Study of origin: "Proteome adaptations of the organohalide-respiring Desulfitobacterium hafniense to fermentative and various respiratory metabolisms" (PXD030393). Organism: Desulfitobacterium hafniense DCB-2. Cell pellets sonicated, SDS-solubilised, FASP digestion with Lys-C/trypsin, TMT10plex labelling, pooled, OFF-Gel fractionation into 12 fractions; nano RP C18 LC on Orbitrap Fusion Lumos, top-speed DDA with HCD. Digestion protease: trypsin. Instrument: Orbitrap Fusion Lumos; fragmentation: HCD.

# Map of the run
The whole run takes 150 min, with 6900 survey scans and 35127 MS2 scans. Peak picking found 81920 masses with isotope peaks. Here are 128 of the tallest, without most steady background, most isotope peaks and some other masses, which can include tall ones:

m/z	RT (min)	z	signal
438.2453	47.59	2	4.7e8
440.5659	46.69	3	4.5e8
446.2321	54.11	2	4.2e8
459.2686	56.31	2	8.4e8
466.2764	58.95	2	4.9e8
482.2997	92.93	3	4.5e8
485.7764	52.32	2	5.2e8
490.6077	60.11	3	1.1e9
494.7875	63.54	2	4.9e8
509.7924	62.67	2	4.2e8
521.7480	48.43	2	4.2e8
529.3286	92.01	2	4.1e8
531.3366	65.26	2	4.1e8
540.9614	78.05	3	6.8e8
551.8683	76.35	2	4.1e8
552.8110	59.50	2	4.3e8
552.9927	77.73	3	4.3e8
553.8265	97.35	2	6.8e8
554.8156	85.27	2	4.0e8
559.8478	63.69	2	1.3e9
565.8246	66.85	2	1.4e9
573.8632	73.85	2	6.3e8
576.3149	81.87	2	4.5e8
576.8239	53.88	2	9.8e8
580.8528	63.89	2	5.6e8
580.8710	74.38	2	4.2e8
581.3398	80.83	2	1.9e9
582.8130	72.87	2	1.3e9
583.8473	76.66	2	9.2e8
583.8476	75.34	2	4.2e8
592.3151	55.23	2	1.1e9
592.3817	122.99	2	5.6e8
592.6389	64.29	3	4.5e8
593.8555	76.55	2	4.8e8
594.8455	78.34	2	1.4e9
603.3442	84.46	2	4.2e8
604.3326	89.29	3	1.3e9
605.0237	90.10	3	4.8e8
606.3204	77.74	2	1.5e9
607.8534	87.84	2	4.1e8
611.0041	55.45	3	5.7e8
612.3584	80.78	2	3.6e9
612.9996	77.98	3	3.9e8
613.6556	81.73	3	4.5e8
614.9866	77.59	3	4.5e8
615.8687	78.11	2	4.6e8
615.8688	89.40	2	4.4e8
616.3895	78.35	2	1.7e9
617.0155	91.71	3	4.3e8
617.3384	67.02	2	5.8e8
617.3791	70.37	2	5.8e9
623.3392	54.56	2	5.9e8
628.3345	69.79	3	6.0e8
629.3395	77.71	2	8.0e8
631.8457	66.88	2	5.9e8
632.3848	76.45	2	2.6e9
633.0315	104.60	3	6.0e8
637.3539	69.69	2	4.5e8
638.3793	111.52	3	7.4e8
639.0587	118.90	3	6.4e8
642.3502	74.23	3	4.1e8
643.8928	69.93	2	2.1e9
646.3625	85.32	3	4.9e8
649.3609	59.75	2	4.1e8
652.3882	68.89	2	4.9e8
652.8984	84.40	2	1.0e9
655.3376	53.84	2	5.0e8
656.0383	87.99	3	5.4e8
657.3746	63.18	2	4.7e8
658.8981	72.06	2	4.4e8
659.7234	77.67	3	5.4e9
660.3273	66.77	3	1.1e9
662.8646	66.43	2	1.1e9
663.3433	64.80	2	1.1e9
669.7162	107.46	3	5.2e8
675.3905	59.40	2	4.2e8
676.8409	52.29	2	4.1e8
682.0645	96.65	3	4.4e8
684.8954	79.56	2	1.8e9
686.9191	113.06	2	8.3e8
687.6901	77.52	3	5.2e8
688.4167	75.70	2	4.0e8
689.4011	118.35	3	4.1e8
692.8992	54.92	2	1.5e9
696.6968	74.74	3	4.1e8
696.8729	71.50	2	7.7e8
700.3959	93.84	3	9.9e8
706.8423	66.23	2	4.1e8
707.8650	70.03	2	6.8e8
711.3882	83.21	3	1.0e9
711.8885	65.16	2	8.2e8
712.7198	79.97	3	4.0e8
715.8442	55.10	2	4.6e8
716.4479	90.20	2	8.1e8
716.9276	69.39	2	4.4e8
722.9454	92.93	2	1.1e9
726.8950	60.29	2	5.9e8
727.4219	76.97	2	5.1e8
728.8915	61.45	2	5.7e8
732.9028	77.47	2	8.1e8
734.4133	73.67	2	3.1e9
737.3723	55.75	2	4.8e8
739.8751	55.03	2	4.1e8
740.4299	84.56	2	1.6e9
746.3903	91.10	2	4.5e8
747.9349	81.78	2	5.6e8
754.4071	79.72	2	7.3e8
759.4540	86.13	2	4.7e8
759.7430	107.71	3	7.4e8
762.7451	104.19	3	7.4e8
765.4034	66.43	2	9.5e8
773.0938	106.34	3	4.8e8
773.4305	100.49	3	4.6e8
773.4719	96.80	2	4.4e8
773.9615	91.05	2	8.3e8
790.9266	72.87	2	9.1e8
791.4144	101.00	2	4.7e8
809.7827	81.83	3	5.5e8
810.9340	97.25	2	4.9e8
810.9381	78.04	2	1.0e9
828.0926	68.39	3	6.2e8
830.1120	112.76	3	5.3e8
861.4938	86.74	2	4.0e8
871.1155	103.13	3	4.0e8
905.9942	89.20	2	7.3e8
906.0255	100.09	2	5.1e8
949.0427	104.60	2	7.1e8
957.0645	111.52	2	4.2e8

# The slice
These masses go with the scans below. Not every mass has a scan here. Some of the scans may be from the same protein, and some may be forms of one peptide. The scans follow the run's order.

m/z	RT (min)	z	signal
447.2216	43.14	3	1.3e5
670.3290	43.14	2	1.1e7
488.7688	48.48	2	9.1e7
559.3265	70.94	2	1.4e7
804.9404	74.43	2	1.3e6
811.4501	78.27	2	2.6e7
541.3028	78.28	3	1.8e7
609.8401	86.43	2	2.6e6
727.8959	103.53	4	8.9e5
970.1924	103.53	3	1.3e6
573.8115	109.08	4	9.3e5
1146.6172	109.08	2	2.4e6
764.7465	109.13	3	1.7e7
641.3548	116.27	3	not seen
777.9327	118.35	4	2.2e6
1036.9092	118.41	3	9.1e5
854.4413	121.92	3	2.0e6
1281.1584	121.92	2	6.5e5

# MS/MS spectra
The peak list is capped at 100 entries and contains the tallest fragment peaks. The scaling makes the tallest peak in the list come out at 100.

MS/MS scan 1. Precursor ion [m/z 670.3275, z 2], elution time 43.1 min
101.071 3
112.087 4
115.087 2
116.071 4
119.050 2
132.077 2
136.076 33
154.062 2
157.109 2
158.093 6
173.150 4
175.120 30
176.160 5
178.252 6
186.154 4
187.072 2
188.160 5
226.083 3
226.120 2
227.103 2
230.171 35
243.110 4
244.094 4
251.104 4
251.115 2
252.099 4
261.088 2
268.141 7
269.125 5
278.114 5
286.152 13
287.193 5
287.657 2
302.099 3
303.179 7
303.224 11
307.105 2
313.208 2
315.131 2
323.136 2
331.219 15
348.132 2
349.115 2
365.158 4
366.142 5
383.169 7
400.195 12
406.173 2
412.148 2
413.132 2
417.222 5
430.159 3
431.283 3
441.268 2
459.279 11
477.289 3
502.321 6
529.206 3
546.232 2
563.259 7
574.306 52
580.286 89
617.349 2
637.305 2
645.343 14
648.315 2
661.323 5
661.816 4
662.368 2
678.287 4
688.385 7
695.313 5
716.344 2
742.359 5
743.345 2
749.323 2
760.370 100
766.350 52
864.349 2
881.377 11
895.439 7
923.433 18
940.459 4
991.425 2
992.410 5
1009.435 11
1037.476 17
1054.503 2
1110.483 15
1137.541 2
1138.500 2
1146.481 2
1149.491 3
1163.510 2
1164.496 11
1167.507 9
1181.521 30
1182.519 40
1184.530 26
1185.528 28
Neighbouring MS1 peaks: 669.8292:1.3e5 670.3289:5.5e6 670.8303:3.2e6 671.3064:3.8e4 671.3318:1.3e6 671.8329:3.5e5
What each peak is: 175.120: y1, 303.179: y2, 417.222: y3, 580.286: y4, 695.313: y5, 766.350: y6, 881.377: y7, 1009.435: y8, 331.219: b1, 459.279: b2, 574.306: b3, 645.343: b4, 760.370: b5, 923.433: b6, 1037.476: b7, 157.109: y1-H2O, 158.093: y1-NH3, 286.152: y2-NH3, 400.195: y3-NH3, 563.259: y4-NH3, 678.287: y5-NH3, 749.323: y6-NH3, 864.349: y7-NH3, 991.425: y8-H2O, 992.410: y8-NH3, 441.268: b2-H2O, 742.359: b5-H2O, 743.345: b5-NH3, 303.224: a1, 431.283: a2, 617.349: a4, 895.439: a6, 661.323: precursor-H2O 2+, 661.816: precursor-NH3 2+, 187.072: internal-DA, 243.110: internal-NQ, 244.094: internal-QD, 278.114: internal-YN, 302.099: internal-DAD, 315.131: internal-QDA, 406.173: internal-YNQ, 430.159: internal-QDAD, 101.071: imm Q, 112.087: imm R-NH3, 136.076: imm Y, 230.171: whole tag
ID: (tmt)-TQDADYNQR, confident

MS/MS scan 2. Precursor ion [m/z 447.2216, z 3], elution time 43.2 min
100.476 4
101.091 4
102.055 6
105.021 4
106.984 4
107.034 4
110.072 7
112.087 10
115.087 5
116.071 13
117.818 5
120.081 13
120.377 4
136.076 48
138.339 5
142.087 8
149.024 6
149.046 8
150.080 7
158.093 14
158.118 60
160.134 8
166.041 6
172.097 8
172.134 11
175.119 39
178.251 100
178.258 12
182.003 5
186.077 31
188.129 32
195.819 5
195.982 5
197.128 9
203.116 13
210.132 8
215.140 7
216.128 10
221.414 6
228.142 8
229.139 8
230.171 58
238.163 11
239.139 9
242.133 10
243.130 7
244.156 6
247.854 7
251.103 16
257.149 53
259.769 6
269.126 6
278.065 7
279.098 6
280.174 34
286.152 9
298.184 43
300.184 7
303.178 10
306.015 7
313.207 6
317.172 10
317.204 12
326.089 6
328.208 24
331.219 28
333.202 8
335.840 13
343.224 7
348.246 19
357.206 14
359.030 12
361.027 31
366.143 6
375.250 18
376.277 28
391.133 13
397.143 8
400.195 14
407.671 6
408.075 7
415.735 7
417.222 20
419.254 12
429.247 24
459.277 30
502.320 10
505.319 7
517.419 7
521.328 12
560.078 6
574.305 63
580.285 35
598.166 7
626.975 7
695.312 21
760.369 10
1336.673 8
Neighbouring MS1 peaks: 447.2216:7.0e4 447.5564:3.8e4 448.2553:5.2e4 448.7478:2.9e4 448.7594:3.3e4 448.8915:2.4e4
Same neutral mass as scan 1, in a different charge state and at about the same time. The peaks in common include that scan's b2, b3, b5, y1, y2, y3, y4 and y5.
What each peak is: 175.119: y1, 303.178: y2, 417.222: y3, 580.285: y4, 695.312: y5, 331.219: b1, 459.277: b2, 574.305: b3, 760.369: b5, 158.093: y1-NH3, 286.152: y2-NH3, 400.195: y3-NH3, 112.087: imm R-NH3, 136.076: imm Y, 230.171: whole tag
ID: (tmt)-TQDADYNQR, confident

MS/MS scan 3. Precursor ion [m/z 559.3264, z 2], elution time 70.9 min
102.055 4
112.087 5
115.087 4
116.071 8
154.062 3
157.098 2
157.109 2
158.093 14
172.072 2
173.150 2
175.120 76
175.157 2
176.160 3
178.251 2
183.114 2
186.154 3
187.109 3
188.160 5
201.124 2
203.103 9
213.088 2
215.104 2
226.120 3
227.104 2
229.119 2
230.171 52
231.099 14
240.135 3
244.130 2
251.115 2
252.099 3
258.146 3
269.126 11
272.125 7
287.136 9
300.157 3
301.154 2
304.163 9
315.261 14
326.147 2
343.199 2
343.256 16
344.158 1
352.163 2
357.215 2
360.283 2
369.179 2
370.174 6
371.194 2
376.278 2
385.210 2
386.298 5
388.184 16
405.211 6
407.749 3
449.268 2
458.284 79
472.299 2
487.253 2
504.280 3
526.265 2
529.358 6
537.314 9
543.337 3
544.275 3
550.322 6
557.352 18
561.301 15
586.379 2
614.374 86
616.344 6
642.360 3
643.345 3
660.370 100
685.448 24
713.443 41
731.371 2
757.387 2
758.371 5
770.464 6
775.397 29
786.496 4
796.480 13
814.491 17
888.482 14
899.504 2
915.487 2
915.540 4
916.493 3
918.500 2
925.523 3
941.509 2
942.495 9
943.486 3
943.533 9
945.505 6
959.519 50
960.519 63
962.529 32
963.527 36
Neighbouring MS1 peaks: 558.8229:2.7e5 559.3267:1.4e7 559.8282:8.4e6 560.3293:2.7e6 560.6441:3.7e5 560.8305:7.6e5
What each peak is: 175.120: y1, 304.163: y2, 405.211: y3, 504.280: y4, 561.301: y5, 660.370: y6, 775.397: y7, 343.256: b1, 458.284: b2, 557.352: b3, 614.374: b4, 713.443: b5, 814.491: b6, 943.533: b7, 157.109: y1-H2O, 158.093: y1-NH3, 287.136: y2-NH3, 388.184: y3-NH3, 487.253: y4-NH3, 244.130: y4-NH3 2+, 544.275: y5-NH3, 642.360: y6-H2O, 643.345: y6-NH3, 757.387: y7-H2O, 758.371: y7-NH3, 796.480: b6-H2O, 925.523: b7-H2O, 315.261: a1, 529.358: a3, 586.379: a4, 685.448: a5, 786.496: a6, 915.540: a7, 550.322: precursor-H2O 2+, 157.098: internal-VG, 183.114: internal-VT-H2O, 187.109: internal-DV-CO, 201.124: internal-VT, 203.103: internal-TE-CO, 213.088: internal-TE-H2O, 215.104: internal-DV, 231.099: internal-TE, 240.135: internal-GVT-H2O, 258.146: internal-GVT, 272.125: internal-DVG, 357.215: internal-VGVT, 371.194: internal-DVGV, 102.055: imm E, 112.087: imm R-NH3, 230.171: whole tag
ID: (tmt)-LDVGVTER, confident

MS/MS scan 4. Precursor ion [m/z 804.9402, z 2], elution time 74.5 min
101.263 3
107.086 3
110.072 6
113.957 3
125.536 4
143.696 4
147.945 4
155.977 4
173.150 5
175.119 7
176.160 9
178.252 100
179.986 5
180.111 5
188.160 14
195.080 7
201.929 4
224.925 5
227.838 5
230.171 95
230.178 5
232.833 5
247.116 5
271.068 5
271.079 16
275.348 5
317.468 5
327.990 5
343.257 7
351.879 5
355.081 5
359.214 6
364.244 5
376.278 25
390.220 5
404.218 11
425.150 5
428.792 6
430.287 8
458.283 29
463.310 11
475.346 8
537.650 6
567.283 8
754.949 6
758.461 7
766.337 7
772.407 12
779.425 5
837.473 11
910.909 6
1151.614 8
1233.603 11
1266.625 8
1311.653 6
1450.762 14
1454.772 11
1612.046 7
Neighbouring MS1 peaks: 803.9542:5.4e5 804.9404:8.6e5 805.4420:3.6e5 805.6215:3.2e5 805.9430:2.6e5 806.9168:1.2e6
What each peak is: 376.278: y1, 837.473: y5, 1266.625: y9, 343.257: b1, 458.283: b2, 772.407: b5, 1233.603: b9, 430.287: a2, 230.171: whole tag
ID: (tmt)-LDAQDSTC(cam)LK(tmt), tentative

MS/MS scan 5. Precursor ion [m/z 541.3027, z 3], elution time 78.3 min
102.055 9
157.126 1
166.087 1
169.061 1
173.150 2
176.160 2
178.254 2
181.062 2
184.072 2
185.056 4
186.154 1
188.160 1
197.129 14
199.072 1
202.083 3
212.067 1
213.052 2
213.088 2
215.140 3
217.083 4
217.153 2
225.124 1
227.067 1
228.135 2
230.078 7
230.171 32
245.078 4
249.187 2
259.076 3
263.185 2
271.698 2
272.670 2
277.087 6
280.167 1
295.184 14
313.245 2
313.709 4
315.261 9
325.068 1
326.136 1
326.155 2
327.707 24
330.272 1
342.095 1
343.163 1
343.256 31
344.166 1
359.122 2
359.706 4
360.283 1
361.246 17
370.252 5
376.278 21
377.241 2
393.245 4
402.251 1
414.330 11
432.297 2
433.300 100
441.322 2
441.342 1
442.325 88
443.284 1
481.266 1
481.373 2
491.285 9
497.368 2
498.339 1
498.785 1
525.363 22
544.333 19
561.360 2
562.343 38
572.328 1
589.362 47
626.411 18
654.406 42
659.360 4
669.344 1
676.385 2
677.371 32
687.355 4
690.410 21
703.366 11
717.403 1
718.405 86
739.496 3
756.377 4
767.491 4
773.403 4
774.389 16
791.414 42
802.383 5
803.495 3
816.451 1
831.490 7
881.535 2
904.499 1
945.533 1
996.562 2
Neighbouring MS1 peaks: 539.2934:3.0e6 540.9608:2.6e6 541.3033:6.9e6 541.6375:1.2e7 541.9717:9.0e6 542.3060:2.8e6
What each peak is: 376.278: y1, 433.300: y2, 217.153: y2 2+, 562.343: y3, 677.371: y4, 791.414: y5, 904.499: y6, 343.256: b1, 442.325: b2, 589.362: b3, 718.405: b4, 831.490: b5, 945.533: b6, 544.333: y3-H2O, 272.670: y3-H2O 2+, 659.360: y4-H2O, 773.403: y5-H2O, 774.389: y5-NH3, 525.363: b3-CH4SO, 654.406: b4-CH4SO, 767.491: b5-CH4SO, 881.535: b6-CH4SO, 996.562: b7-CH4SO, 315.261: a1, 414.330: a2, 690.410: a4, 803.495: a5, 202.083: internal-ND-CO, 217.083: internal-DE-CO, 227.067: internal-DE-H2O, 228.135: internal-IN, 230.078: internal-ND, 245.078: internal-DE, 259.076: internal-M(ox)E-H2O, 277.087: internal-M(ox)E, 343.163: internal-IND, 359.122: internal-NDE, 102.055: imm E, 230.171: whole tag
ID: (tmt)-LVM(ox)EINDEGK(tmt), confident

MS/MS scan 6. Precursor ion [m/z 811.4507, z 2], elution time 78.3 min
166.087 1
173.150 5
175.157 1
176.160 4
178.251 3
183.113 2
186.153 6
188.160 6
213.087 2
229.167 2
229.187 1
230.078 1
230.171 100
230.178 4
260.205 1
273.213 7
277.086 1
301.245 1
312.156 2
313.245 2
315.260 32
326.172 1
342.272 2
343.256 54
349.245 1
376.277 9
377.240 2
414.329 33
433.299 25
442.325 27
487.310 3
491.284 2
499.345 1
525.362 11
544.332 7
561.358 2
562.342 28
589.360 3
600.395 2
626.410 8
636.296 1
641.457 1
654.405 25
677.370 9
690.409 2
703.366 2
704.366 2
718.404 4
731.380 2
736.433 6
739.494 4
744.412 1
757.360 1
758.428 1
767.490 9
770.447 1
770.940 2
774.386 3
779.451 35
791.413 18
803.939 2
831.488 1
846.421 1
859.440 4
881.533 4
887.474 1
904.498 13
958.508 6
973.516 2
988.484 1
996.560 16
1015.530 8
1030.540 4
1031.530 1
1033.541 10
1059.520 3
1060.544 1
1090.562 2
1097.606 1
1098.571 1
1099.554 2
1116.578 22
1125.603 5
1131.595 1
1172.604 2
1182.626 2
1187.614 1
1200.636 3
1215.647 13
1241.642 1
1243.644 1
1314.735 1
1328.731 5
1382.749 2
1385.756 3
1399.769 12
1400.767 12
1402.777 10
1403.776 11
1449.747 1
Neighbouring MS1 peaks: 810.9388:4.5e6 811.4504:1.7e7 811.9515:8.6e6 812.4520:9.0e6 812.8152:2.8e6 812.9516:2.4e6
The same neutral mass as scan 5, in a different charge state and at about the same time. The peaks in common include that scan's b4, b5, y1, y2, y3, y4, y5 and y6.
What each peak is: 376.277: y1, 433.299: y2, 562.342: y3, 677.370: y4, 791.413: y5, 904.498: y6, 1033.541: y7, 343.256: b1, 442.325: b2, 589.360: b3, 718.404: b4, 831.488: b5, 544.332: y3-H2O, 774.386: y5-NH3, 887.474: y6-NH3, 1015.530: y7-H2O, 1116.578: y8-CH4SO, 1215.647: y9-CH4SO, 525.362: b3-CH4SO, 654.405: b4-CH4SO, 767.490: b5-CH4SO, 881.533: b6-CH4SO, 996.560: b7-CH4SO, 1125.603: b8-CH4SO, 1182.626: b9-CH4SO, 315.260: a1, 414.329: a2, 690.409: a4, 779.451: precursor-CH4SO 2+, 230.171: whole tag
ID: (tmt)-LVM(ox)EINDEGK(tmt), confident

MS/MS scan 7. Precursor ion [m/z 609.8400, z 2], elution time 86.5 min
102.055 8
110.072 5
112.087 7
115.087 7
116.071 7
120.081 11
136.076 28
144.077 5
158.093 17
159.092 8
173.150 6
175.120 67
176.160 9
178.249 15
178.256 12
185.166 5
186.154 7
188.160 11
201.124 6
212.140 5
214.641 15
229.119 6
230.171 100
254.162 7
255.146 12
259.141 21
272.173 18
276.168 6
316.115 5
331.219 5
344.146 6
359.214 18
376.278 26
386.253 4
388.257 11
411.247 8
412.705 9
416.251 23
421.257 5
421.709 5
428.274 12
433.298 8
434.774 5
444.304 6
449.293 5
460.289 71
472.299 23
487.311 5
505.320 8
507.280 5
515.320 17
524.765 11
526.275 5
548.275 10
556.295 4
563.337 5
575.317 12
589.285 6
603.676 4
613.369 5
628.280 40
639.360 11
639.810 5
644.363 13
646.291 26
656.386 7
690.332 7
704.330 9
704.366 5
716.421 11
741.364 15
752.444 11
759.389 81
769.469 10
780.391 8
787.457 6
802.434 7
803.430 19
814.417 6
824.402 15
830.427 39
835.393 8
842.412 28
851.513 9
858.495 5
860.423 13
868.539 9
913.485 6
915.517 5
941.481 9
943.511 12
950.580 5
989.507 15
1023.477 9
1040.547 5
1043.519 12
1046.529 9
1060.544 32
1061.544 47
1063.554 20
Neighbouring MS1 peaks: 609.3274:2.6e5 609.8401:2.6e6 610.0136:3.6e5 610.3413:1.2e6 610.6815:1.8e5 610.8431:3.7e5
What each peak is: 175.120: y1, 276.168: y2, 460.289: y4, 575.317: y5, 704.366: y6, 803.430: y7, 416.251: b1, 515.320: b2, 644.363: b3, 759.389: b4, 830.427: b5, 943.511: b6, 158.093: y1-NH3, 259.141: y2-NH3, 388.257: a1, 802.434: a5, 915.517: a6, 316.115: internal-EDA, 344.146: internal-VED, 102.055: imm E, 112.087: imm R-NH3, 159.092: imm W, 230.171: whole tag
ID: (tmt)-WVEDALTR, confident

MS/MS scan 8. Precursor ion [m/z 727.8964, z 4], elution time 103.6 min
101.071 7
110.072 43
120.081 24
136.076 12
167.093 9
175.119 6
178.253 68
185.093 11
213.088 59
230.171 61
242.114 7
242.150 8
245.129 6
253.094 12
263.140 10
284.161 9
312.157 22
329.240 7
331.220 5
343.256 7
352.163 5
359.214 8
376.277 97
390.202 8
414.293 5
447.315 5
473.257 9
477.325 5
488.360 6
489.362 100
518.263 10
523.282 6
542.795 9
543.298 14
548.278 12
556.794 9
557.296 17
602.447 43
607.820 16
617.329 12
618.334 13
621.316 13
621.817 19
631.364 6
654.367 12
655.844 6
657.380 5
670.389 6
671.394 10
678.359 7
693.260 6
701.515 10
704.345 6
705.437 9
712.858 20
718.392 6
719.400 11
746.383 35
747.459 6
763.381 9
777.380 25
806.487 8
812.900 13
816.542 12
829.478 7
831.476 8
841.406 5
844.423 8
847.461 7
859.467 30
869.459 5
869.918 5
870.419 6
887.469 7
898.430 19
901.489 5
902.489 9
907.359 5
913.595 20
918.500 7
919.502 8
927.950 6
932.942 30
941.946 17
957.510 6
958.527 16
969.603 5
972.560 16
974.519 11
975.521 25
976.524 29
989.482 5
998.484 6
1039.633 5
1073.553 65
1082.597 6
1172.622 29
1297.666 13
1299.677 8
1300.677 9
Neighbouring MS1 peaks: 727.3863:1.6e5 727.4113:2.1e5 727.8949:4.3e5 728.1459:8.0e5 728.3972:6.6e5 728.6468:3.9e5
What each peak is: 376.277: y1, 489.362: y2, 602.447: y3, 701.515: y4, 816.542: y5, 913.595: y6, 390.202: b1, 518.263: b2, 617.329: b3, 958.527: b6, 1073.553: b7, 1172.622: b8, 712.858: b10 2+, 777.380: b11 2+, 812.900: b12 2+, 841.406: b13 2+, 869.918: b14 2+, 898.430: b15 2+, 941.946: b16 2+, 998.484: b17 2+, 704.345: b10-NH3 2+, 932.942: b16-H2O 2+, 989.482: b17-H2O 2+, 185.093: internal-PD-CO, 213.088: internal-PD, 253.094: internal-HD, 312.157: internal-PDV, 352.163: internal-DVH, 101.071: imm Q, 110.072: imm H, 230.171: whole tag, 870.419: b14 2+ iso1
ID: (tmt)-C(cam)QVEIVDVHDEAGGGSLPDVLLK(tmt), confident

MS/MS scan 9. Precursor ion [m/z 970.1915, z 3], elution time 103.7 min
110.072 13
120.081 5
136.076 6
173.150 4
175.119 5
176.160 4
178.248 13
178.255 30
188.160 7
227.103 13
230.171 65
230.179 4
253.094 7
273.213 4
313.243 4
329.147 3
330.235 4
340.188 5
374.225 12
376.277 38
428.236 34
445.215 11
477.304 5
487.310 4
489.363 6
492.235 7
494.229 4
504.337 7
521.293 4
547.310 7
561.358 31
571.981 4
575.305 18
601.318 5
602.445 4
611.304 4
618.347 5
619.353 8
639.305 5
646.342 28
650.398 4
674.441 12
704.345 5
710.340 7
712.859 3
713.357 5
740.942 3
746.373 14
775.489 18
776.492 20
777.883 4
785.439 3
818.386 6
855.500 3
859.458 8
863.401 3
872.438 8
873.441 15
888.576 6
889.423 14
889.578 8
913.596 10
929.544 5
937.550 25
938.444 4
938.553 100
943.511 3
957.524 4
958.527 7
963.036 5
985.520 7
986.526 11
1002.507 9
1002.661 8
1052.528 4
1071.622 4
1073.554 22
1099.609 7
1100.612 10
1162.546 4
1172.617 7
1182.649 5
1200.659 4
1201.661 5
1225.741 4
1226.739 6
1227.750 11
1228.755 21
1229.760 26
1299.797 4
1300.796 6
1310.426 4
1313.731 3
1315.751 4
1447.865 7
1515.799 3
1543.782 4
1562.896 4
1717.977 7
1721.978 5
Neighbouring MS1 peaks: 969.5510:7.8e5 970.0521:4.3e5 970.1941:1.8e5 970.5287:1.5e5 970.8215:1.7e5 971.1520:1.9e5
The same neutral mass as scan 8, at another charge and at about the same time. Shared peaks include scan 8's b6, b7, b8, b10 2+, y1, y2, y3 and y6.
What each peak is: 376.277: y1, 489.363: y2, 602.445: y3, 913.596: y6, 1227.750: y10, 746.373: b4, 859.458: b5, 958.527: b6, 1073.554: b7, 1172.617: b8, 712.859: b10 2+, 646.342: b9-H2O 2+, 704.345: b10-NH3 2+, 889.423: b15-H2O 2+, 110.072: imm H, 230.171: whole tag, 713.357: b10 2+ iso1
ID: (tmt)-C(cam)QVEIVDVHDEAGGGSLPDVLLK(tmt), confident
Probably co-isolated: (tmt)-M(ox)DFAPELITIGQK(tmt), 2+, precursor 969.05. Ions: 492.235: b2, 504.337: y2, 561.358: y3, 639.305: b3, 674.441: y4, 710.340: b4, 775.489: y5, 888.576: y6

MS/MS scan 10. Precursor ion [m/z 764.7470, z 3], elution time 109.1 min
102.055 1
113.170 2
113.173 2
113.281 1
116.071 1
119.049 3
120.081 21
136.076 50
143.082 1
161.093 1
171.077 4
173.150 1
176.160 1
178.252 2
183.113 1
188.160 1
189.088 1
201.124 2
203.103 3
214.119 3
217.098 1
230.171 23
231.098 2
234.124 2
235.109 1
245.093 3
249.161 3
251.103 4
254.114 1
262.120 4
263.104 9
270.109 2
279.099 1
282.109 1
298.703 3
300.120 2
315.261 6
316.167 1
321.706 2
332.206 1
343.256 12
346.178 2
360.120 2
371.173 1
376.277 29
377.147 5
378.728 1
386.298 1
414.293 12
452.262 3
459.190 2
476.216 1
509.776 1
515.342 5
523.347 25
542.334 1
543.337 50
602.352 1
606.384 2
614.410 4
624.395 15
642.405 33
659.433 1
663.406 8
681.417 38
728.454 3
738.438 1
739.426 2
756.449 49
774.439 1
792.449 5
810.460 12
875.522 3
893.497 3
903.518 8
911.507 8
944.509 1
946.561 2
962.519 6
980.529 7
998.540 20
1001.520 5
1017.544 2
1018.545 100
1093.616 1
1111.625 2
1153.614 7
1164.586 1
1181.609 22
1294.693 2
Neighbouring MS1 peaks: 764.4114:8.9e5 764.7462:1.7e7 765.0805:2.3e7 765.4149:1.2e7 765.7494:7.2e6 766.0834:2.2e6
What each peak is: 376.277: y1, 523.347: y2, 624.395: y3, 681.417: y4, 810.460: y5, 911.507: y6, 998.540: y7, 1111.625: y8, 343.256: b1, 414.293: b2, 543.337: b3, 642.405: b4, 756.449: b5, 903.518: b6, 1018.545: b7, 1181.609: b8, 1294.693: b9, 606.384: y3-H2O, 663.406: y4-H2O, 332.206: y4-H2O 2+, 792.449: y5-H2O, 893.497: y6-H2O, 980.529: y7-H2O, 1093.616: y8-H2O, 738.438: b5-H2O, 739.426: b5-NH3, 1001.520: b7-NH3, 1164.586: b8-NH3, 315.261: a1, 386.298: a2, 515.342: a3, 614.410: a4, 728.454: a5, 875.522: a6, 1153.614: a8, 161.093: internal-ST-CO, 171.077: internal-ST-H2O, 183.113: internal-IS-H2O, 189.088: internal-ST, 201.124: internal-IS, 203.103: internal-TE-CO, 214.119: internal-VN, 231.098: internal-TE, 234.124: internal-NF-CO, 235.109: internal-FD-CO, 251.103: internal-DY-CO, 262.120: internal-NF, 263.104: internal-FD, 279.099: internal-DY, 377.147: internal-NFD, 476.216: internal-VNFD, 102.055: imm E, 120.081: imm F, 136.076: imm Y, 230.171: whole tag
ID: (tmt)-IAEVNFDYISTEGTFK(tmt), confident

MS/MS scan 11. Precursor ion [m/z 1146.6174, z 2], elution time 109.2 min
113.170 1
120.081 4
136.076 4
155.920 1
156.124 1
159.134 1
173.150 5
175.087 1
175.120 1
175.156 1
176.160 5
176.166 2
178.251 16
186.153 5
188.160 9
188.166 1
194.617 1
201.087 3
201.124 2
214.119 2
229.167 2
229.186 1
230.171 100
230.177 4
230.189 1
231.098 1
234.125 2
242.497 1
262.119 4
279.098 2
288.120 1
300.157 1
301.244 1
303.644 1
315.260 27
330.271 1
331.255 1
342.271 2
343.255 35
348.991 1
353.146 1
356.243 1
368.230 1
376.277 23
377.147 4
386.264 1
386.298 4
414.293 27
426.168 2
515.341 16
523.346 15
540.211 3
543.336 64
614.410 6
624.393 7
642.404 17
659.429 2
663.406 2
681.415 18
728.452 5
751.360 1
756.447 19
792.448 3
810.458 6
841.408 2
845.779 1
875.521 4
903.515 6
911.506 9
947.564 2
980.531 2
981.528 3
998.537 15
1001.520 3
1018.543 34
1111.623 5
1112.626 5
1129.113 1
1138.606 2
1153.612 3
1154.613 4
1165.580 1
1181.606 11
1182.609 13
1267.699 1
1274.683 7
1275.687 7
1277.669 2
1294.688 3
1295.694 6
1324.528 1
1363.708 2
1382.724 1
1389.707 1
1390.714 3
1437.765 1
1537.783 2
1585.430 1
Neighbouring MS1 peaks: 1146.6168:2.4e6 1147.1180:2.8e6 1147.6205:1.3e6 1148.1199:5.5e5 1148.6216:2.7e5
The same neutral mass as scan 10, at another charge and at about the same time. The peaks in common include scan 10's y1, y2, y3, y4, y5, y6, y7 and y8.
What each peak is: 376.277: y1, 523.346: y2, 624.393: y3, 681.415: y4, 810.458: y5, 911.506: y6, 998.537: y7, 1111.623: y8, 1274.683: y9, 1389.707: y10, 343.255: b1, 414.293: b2, 543.336: b3, 642.404: b4, 756.447: b5, 903.515: b6, 1018.543: b7, 1181.606: b8, 1294.688: b9, 663.406: y4-H2O, 792.448: y5-H2O, 980.531: y7-H2O, 1001.520: b7-NH3, 1277.669: b9-NH3, 1363.708: b10-H2O, 315.260: a1, 386.298: a2, 515.341: a3, 614.410: a4, 728.452: a5, 875.521: a6, 1153.612: a8, 201.087: internal-AE, 201.124: internal-IS, 214.119: internal-VN, 231.098: internal-TE, 234.125: internal-NF-CO, 262.119: internal-NF, 279.098: internal-DY, 288.120: internal-TEG, 300.157: internal-AEV, 377.147: internal-NFD, 426.168: internal-FDY, 540.211: internal-NFDY, 120.081: imm F, 136.076: imm Y, 230.171: whole tag, 981.528: y7-H2O iso1, 1112.626: y8 iso1, 1154.613: a8 iso1, 1182.609: b8 iso1, 1275.687: y9 iso1
ID: (tmt)-IAEVNFDYISTEGTFK(tmt), confident

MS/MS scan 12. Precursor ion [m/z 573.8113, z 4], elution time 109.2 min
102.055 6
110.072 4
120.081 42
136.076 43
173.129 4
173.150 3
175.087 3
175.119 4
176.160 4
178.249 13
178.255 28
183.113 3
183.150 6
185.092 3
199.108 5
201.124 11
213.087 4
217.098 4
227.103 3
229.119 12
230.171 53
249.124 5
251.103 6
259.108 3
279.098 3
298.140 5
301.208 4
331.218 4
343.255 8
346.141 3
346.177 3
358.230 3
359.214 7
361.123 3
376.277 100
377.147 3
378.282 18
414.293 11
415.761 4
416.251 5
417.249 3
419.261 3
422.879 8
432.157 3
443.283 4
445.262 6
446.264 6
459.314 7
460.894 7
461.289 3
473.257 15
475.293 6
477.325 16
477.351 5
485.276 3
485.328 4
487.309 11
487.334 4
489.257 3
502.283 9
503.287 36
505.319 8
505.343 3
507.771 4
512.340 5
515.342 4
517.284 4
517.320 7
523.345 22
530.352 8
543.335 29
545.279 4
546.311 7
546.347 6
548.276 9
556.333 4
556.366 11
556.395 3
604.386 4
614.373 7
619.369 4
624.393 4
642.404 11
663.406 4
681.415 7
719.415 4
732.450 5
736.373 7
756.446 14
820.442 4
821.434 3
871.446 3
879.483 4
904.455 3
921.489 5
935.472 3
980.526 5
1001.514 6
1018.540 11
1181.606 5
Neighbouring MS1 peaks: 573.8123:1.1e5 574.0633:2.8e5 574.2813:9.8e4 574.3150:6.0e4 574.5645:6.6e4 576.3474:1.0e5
Same neutral mass as scan 10, in a different charge state and at about the same time. Recurring here: that scan's b4, b5, b7, b8, y1, y2, y3 and y4.
What each peak is: 376.277: y1, 523.345: y2, 624.393: y3, 681.415: y4, 343.255: b1, 414.293: b2, 543.335: b3, 642.404: b4, 756.446: b5, 1018.540: b7, 1181.606: b8, 663.406: y4-H2O, 980.526: y7-H2O, 1001.514: b7-NH3, 515.342: a3, 377.147: internal-NFD, 102.055: imm E, 120.081: imm F, 136.076: imm Y, 230.171: whole tag
ID: (tmt)-IAEVNFDYISTEGTFK(tmt), confident

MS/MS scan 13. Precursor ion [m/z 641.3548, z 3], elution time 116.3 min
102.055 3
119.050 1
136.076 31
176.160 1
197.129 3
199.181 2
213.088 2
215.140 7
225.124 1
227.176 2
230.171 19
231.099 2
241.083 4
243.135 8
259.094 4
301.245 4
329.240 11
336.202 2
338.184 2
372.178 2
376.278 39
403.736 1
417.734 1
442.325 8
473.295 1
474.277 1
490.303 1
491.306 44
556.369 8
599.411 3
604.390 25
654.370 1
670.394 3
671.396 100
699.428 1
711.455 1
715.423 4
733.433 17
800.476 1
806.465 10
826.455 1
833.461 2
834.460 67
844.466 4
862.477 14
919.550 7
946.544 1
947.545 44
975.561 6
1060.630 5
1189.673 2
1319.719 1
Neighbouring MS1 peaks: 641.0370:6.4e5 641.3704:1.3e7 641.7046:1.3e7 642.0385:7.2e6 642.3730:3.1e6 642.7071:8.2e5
What each peak is: 338.184: y2, 699.428: b5, 800.476: b6, 102.055: imm E, 136.076: imm Y, 230.171: whole tag
ID: (tmt)-AVLGETITQVIDDYR, doubtful
Probably co-isolated: (tmt)-VLNDYLLEELDK(tmt), 3+, precursor 641.37. Ions: 376.278: y1, 442.325: b2, 491.306: y2, 556.369: b3, 604.390: y3, 671.396: b4, 733.433: y4, 834.460: b5, 862.477: y5, 947.545: b6, 975.561: y6, 1060.630: b7, 1189.673: b8

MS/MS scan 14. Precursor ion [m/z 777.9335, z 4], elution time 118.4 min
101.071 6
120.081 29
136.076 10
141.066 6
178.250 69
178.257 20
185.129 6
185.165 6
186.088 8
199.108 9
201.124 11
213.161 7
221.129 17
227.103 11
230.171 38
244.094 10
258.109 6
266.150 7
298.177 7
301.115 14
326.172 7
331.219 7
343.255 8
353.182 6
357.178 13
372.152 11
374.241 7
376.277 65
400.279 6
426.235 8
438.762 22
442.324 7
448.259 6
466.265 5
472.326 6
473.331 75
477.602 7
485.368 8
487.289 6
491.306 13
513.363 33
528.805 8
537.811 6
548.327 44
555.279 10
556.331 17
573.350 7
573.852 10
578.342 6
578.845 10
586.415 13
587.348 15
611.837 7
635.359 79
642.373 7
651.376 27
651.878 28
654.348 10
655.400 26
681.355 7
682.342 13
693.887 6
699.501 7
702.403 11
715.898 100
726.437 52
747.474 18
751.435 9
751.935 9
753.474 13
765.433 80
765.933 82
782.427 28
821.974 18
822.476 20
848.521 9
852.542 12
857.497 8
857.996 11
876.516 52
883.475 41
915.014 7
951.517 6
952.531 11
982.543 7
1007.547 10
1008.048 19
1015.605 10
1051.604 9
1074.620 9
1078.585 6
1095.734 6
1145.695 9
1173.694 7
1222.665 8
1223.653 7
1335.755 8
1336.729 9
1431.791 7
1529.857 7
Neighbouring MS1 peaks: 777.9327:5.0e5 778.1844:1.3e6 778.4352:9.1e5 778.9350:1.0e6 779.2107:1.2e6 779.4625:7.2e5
What each peak is: 376.277: y1, 491.306: y2, 548.327: y3, 635.359: y4, 782.427: y5, 883.475: y6, 982.543: y7, 343.255: b1, 400.279: b2, 513.363: b3, 747.474: b5, 374.241: b5 2+, 876.516: b6, 438.762: b6 2+, 487.289: b7 2+, 1074.620: b8, 537.811: b8 2+, 1173.694: b9, 587.348: b9 2+, 651.376: b10 2+, 715.898: b11 2+, 1529.857: b12, 765.433: b12 2+, 821.974: b13 2+, 857.497: b14 2+, 1007.547: b18 2+, 266.150: y3-NH3 2+, 528.805: b8-H2O 2+, 578.342: b9-H2O 2+, 642.373: b10-H2O 2+, 485.368: a3, 848.521: a6, 1145.695: a9, 185.129: internal-IA, 185.165: internal-VI-CO, 186.088: internal-AGG, 199.108: internal-PT, 201.124: internal-TV, 213.161: internal-VI, 227.103: internal-EP, 244.094: internal-GAD, 258.109: internal-QE, 298.177: internal-PTV, 301.115: internal-GGAD, 357.178: internal-VQE, 426.235: internal-PTVQ, 555.279: internal-PTVQE, 654.348: internal-PTVQEV, 101.071: imm Q, 120.081: imm F, 230.171: whole tag, 651.878: b10 2+ iso1, 765.933: b12 2+ iso1, 822.476: b13 2+ iso1, 857.996: b14 2+ iso1, 1008.048: b18 2+ iso1
ID: (tmt)-IGLPHEPTVQEVIAGGADLVTFSGDK(tmt), confident

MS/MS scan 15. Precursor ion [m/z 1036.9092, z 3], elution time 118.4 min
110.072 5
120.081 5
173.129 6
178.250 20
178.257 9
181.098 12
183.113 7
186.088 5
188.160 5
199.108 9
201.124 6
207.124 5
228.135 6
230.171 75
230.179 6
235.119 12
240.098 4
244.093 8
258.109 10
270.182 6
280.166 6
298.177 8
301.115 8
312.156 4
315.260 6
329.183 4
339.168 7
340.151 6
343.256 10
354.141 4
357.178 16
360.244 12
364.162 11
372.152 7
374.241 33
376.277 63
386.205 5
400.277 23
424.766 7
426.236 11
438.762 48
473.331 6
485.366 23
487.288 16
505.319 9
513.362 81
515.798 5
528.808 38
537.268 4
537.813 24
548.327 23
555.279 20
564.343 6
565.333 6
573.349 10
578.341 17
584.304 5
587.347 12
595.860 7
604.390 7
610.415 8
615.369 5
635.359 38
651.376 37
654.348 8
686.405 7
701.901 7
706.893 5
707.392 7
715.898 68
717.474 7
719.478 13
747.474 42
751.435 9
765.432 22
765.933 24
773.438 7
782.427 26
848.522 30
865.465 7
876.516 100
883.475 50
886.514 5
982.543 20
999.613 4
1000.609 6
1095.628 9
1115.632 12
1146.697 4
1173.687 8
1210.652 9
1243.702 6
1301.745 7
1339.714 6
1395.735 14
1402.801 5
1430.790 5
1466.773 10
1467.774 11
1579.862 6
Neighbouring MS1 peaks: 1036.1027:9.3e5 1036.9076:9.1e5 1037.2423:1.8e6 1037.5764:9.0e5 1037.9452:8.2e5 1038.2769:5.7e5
The same neutral mass as scan 14, in a different charge state and at about the same time. Shared peaks include that scan's b11 2+, b12 2+, y1, y3, y4, y5, y6 and y7.
What each peak is: 376.277: y1, 548.327: y3, 635.359: y4, 782.427: y5, 883.475: y6, 982.543: y7, 1095.628: y8, 1210.652: y9, 1395.735: y12, 1466.773: y13, 1579.862: y14, 343.256: b1, 400.277: b2, 513.362: b3, 610.415: b4, 747.474: b5, 374.241: b5 2+, 876.516: b6, 438.762: b6 2+, 487.288: b7 2+, 537.813: b8 2+, 1173.687: b9, 587.347: b9 2+, 1301.745: b10, 651.376: b10 2+, 1430.790: b11, 715.898: b11 2+, 765.432: b12 2+, 865.465: y6-H2O, 528.808: b8-H2O 2+, 578.341: b9-H2O 2+, 706.893: b11-H2O 2+, 315.260: a1, 485.366: a3, 719.478: a5, 848.522: a6, 1402.801: a11, 173.129: internal-TV-CO, 181.098: internal-PT-H2O, 183.113: internal-TV-H2O, 186.088: internal-AGG, 199.108: internal-PT, 201.124: internal-TV, 207.124: internal-PH-CO, 228.135: internal-VQ, 235.119: internal-PH, 240.098: internal-QE-H2O, 244.093: internal-GAD, 258.109: internal-QE, 280.166: internal-PTV-H2O, 298.177: internal-PTV, 301.115: internal-GGAD, 329.183: internal-TVQ, 339.168: internal-VQE-H2O, 357.178: internal-VQE, 364.162: internal-PHE, 426.236: internal-PTVQ, 555.279: internal-PTVQE, 654.348: internal-PTVQEV, 110.072: imm H, 120.081: imm F, 230.171: whole tag, 707.392: b11-H2O 2+ iso1, 765.933: b12 2+ iso1, 1467.774: y13 iso1
ID: (tmt)-IGLPHEPTVQEVIAGGADLVTFSGDK(tmt), confident

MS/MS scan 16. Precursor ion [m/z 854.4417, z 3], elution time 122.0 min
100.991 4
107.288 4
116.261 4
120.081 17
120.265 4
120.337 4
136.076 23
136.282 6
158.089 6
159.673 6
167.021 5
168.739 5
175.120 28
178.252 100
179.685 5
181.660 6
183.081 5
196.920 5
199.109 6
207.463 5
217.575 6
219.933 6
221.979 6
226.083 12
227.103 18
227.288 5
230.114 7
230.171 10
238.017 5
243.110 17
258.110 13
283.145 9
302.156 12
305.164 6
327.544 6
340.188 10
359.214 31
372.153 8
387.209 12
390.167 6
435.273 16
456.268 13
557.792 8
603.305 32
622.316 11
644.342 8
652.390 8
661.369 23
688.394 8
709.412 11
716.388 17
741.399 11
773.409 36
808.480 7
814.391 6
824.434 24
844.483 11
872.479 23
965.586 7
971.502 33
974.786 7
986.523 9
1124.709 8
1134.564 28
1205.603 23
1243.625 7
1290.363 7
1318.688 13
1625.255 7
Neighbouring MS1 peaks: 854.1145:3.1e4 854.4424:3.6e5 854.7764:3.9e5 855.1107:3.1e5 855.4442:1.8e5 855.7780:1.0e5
What each peak is: 175.120: y1, 435.273: y3, 661.369: y5, 824.434: y6, 971.502: y7, 1134.564: y8, 1205.603: y9, 1318.688: y10, 359.214: b1, 456.268: b2, 603.305: b3, 716.388: b4, 773.409: b5, 872.479: b6, 986.523: b7, 1243.625: b9, 305.164: y2-NH3, 644.342: y5-NH3, 652.390: b4-CH4SO, 709.412: b5-CH4SO, 808.480: b6-CH4SO, 688.394: a4, 844.483: a6, 199.109: internal-PE-CO, 227.103: internal-PE, 230.114: internal-QE-CO, 243.110: internal-NQ, 258.110: internal-QE, 340.188: internal-PEL, 372.153: internal-NQE, 390.167: internal-YPE, 120.081: imm F, 136.076: imm Y, 230.171: whole tag
ID: (tmt)-EPM(ox)IGVNQELAYFYPELFR, confident

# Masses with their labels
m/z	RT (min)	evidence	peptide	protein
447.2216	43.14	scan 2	(tmt)-TQDADYNQR	FMN-binding domain protein (B8FRN1)
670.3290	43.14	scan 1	(tmt)-TQDADYNQR	FMN-binding domain protein (B8FRN1)
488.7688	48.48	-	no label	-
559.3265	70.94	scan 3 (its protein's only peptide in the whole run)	(tmt)-LDVGVTER	Pseudouridine synthase (B8FT16) (rests on one peptide)
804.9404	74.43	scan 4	(tmt)-LDAQDSTC(cam)LK(tmt) (uncertain)	selA, if the peptide is right
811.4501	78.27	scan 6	(tmt)-LVM(ox)EINDEGK(tmt)	FMN-binding domain protein (B8FRN1)
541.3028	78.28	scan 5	(tmt)-LVM(ox)EINDEGK(tmt)	FMN-binding domain protein (B8FRN1)
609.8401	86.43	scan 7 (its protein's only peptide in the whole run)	(tmt)-WVEDALTR	RNA methyltransferase, TrmA family (B8FPA8) (rests on one peptide)
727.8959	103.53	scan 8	(tmt)-C(cam)QVEIVDVHDEAGGGSLPDVLLK(tmt)	selA
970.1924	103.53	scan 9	(tmt)-C(cam)QVEIVDVHDEAGGGSLPDVLLK(tmt)	selA
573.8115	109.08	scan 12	(tmt)-IAEVNFDYISTEGTFK(tmt)	FMN-binding domain protein (B8FRN1)
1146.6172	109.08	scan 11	(tmt)-IAEVNFDYISTEGTFK(tmt)	FMN-binding domain protein (B8FRN1)
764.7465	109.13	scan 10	(tmt)-IAEVNFDYISTEGTFK(tmt)	FMN-binding domain protein (B8FRN1)
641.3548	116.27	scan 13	(tmt)-AVLGETITQVIDDYR (only a guess)	selA, if the peptide is right
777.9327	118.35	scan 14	(tmt)-IGLPHEPTVQEVIAGGADLVTFSGDK(tmt)	selA
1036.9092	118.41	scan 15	(tmt)-IGLPHEPTVQEVIAGGADLVTFSGDK(tmt)	selA
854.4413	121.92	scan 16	(tmt)-EPM(ox)IGVNQELAYFYPELFR	CSN1S1 of Bos taurus, a contaminant
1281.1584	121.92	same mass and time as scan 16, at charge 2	(tmt)-EPM(ox)IGVNQELAYFYPELFR	CSN1S1 of Bos taurus, a contaminant

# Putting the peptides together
- Scans 1, 2, 5, 6, 10, 11 and 12: 3 peptides of FMN-binding domain protein (Dhaf_3775, B8FRN1). These scans cover residues 59-93 of its 171 residues.
- Scans 8, 9, 14 and 15: 2 peptides of L-seryl-tRNA(Sec) selenium transferase (selA, B8FUK2). These scans cover residues 281-306 and 394-416 of its 476 residues. Scans 4 and 13 may belong here too.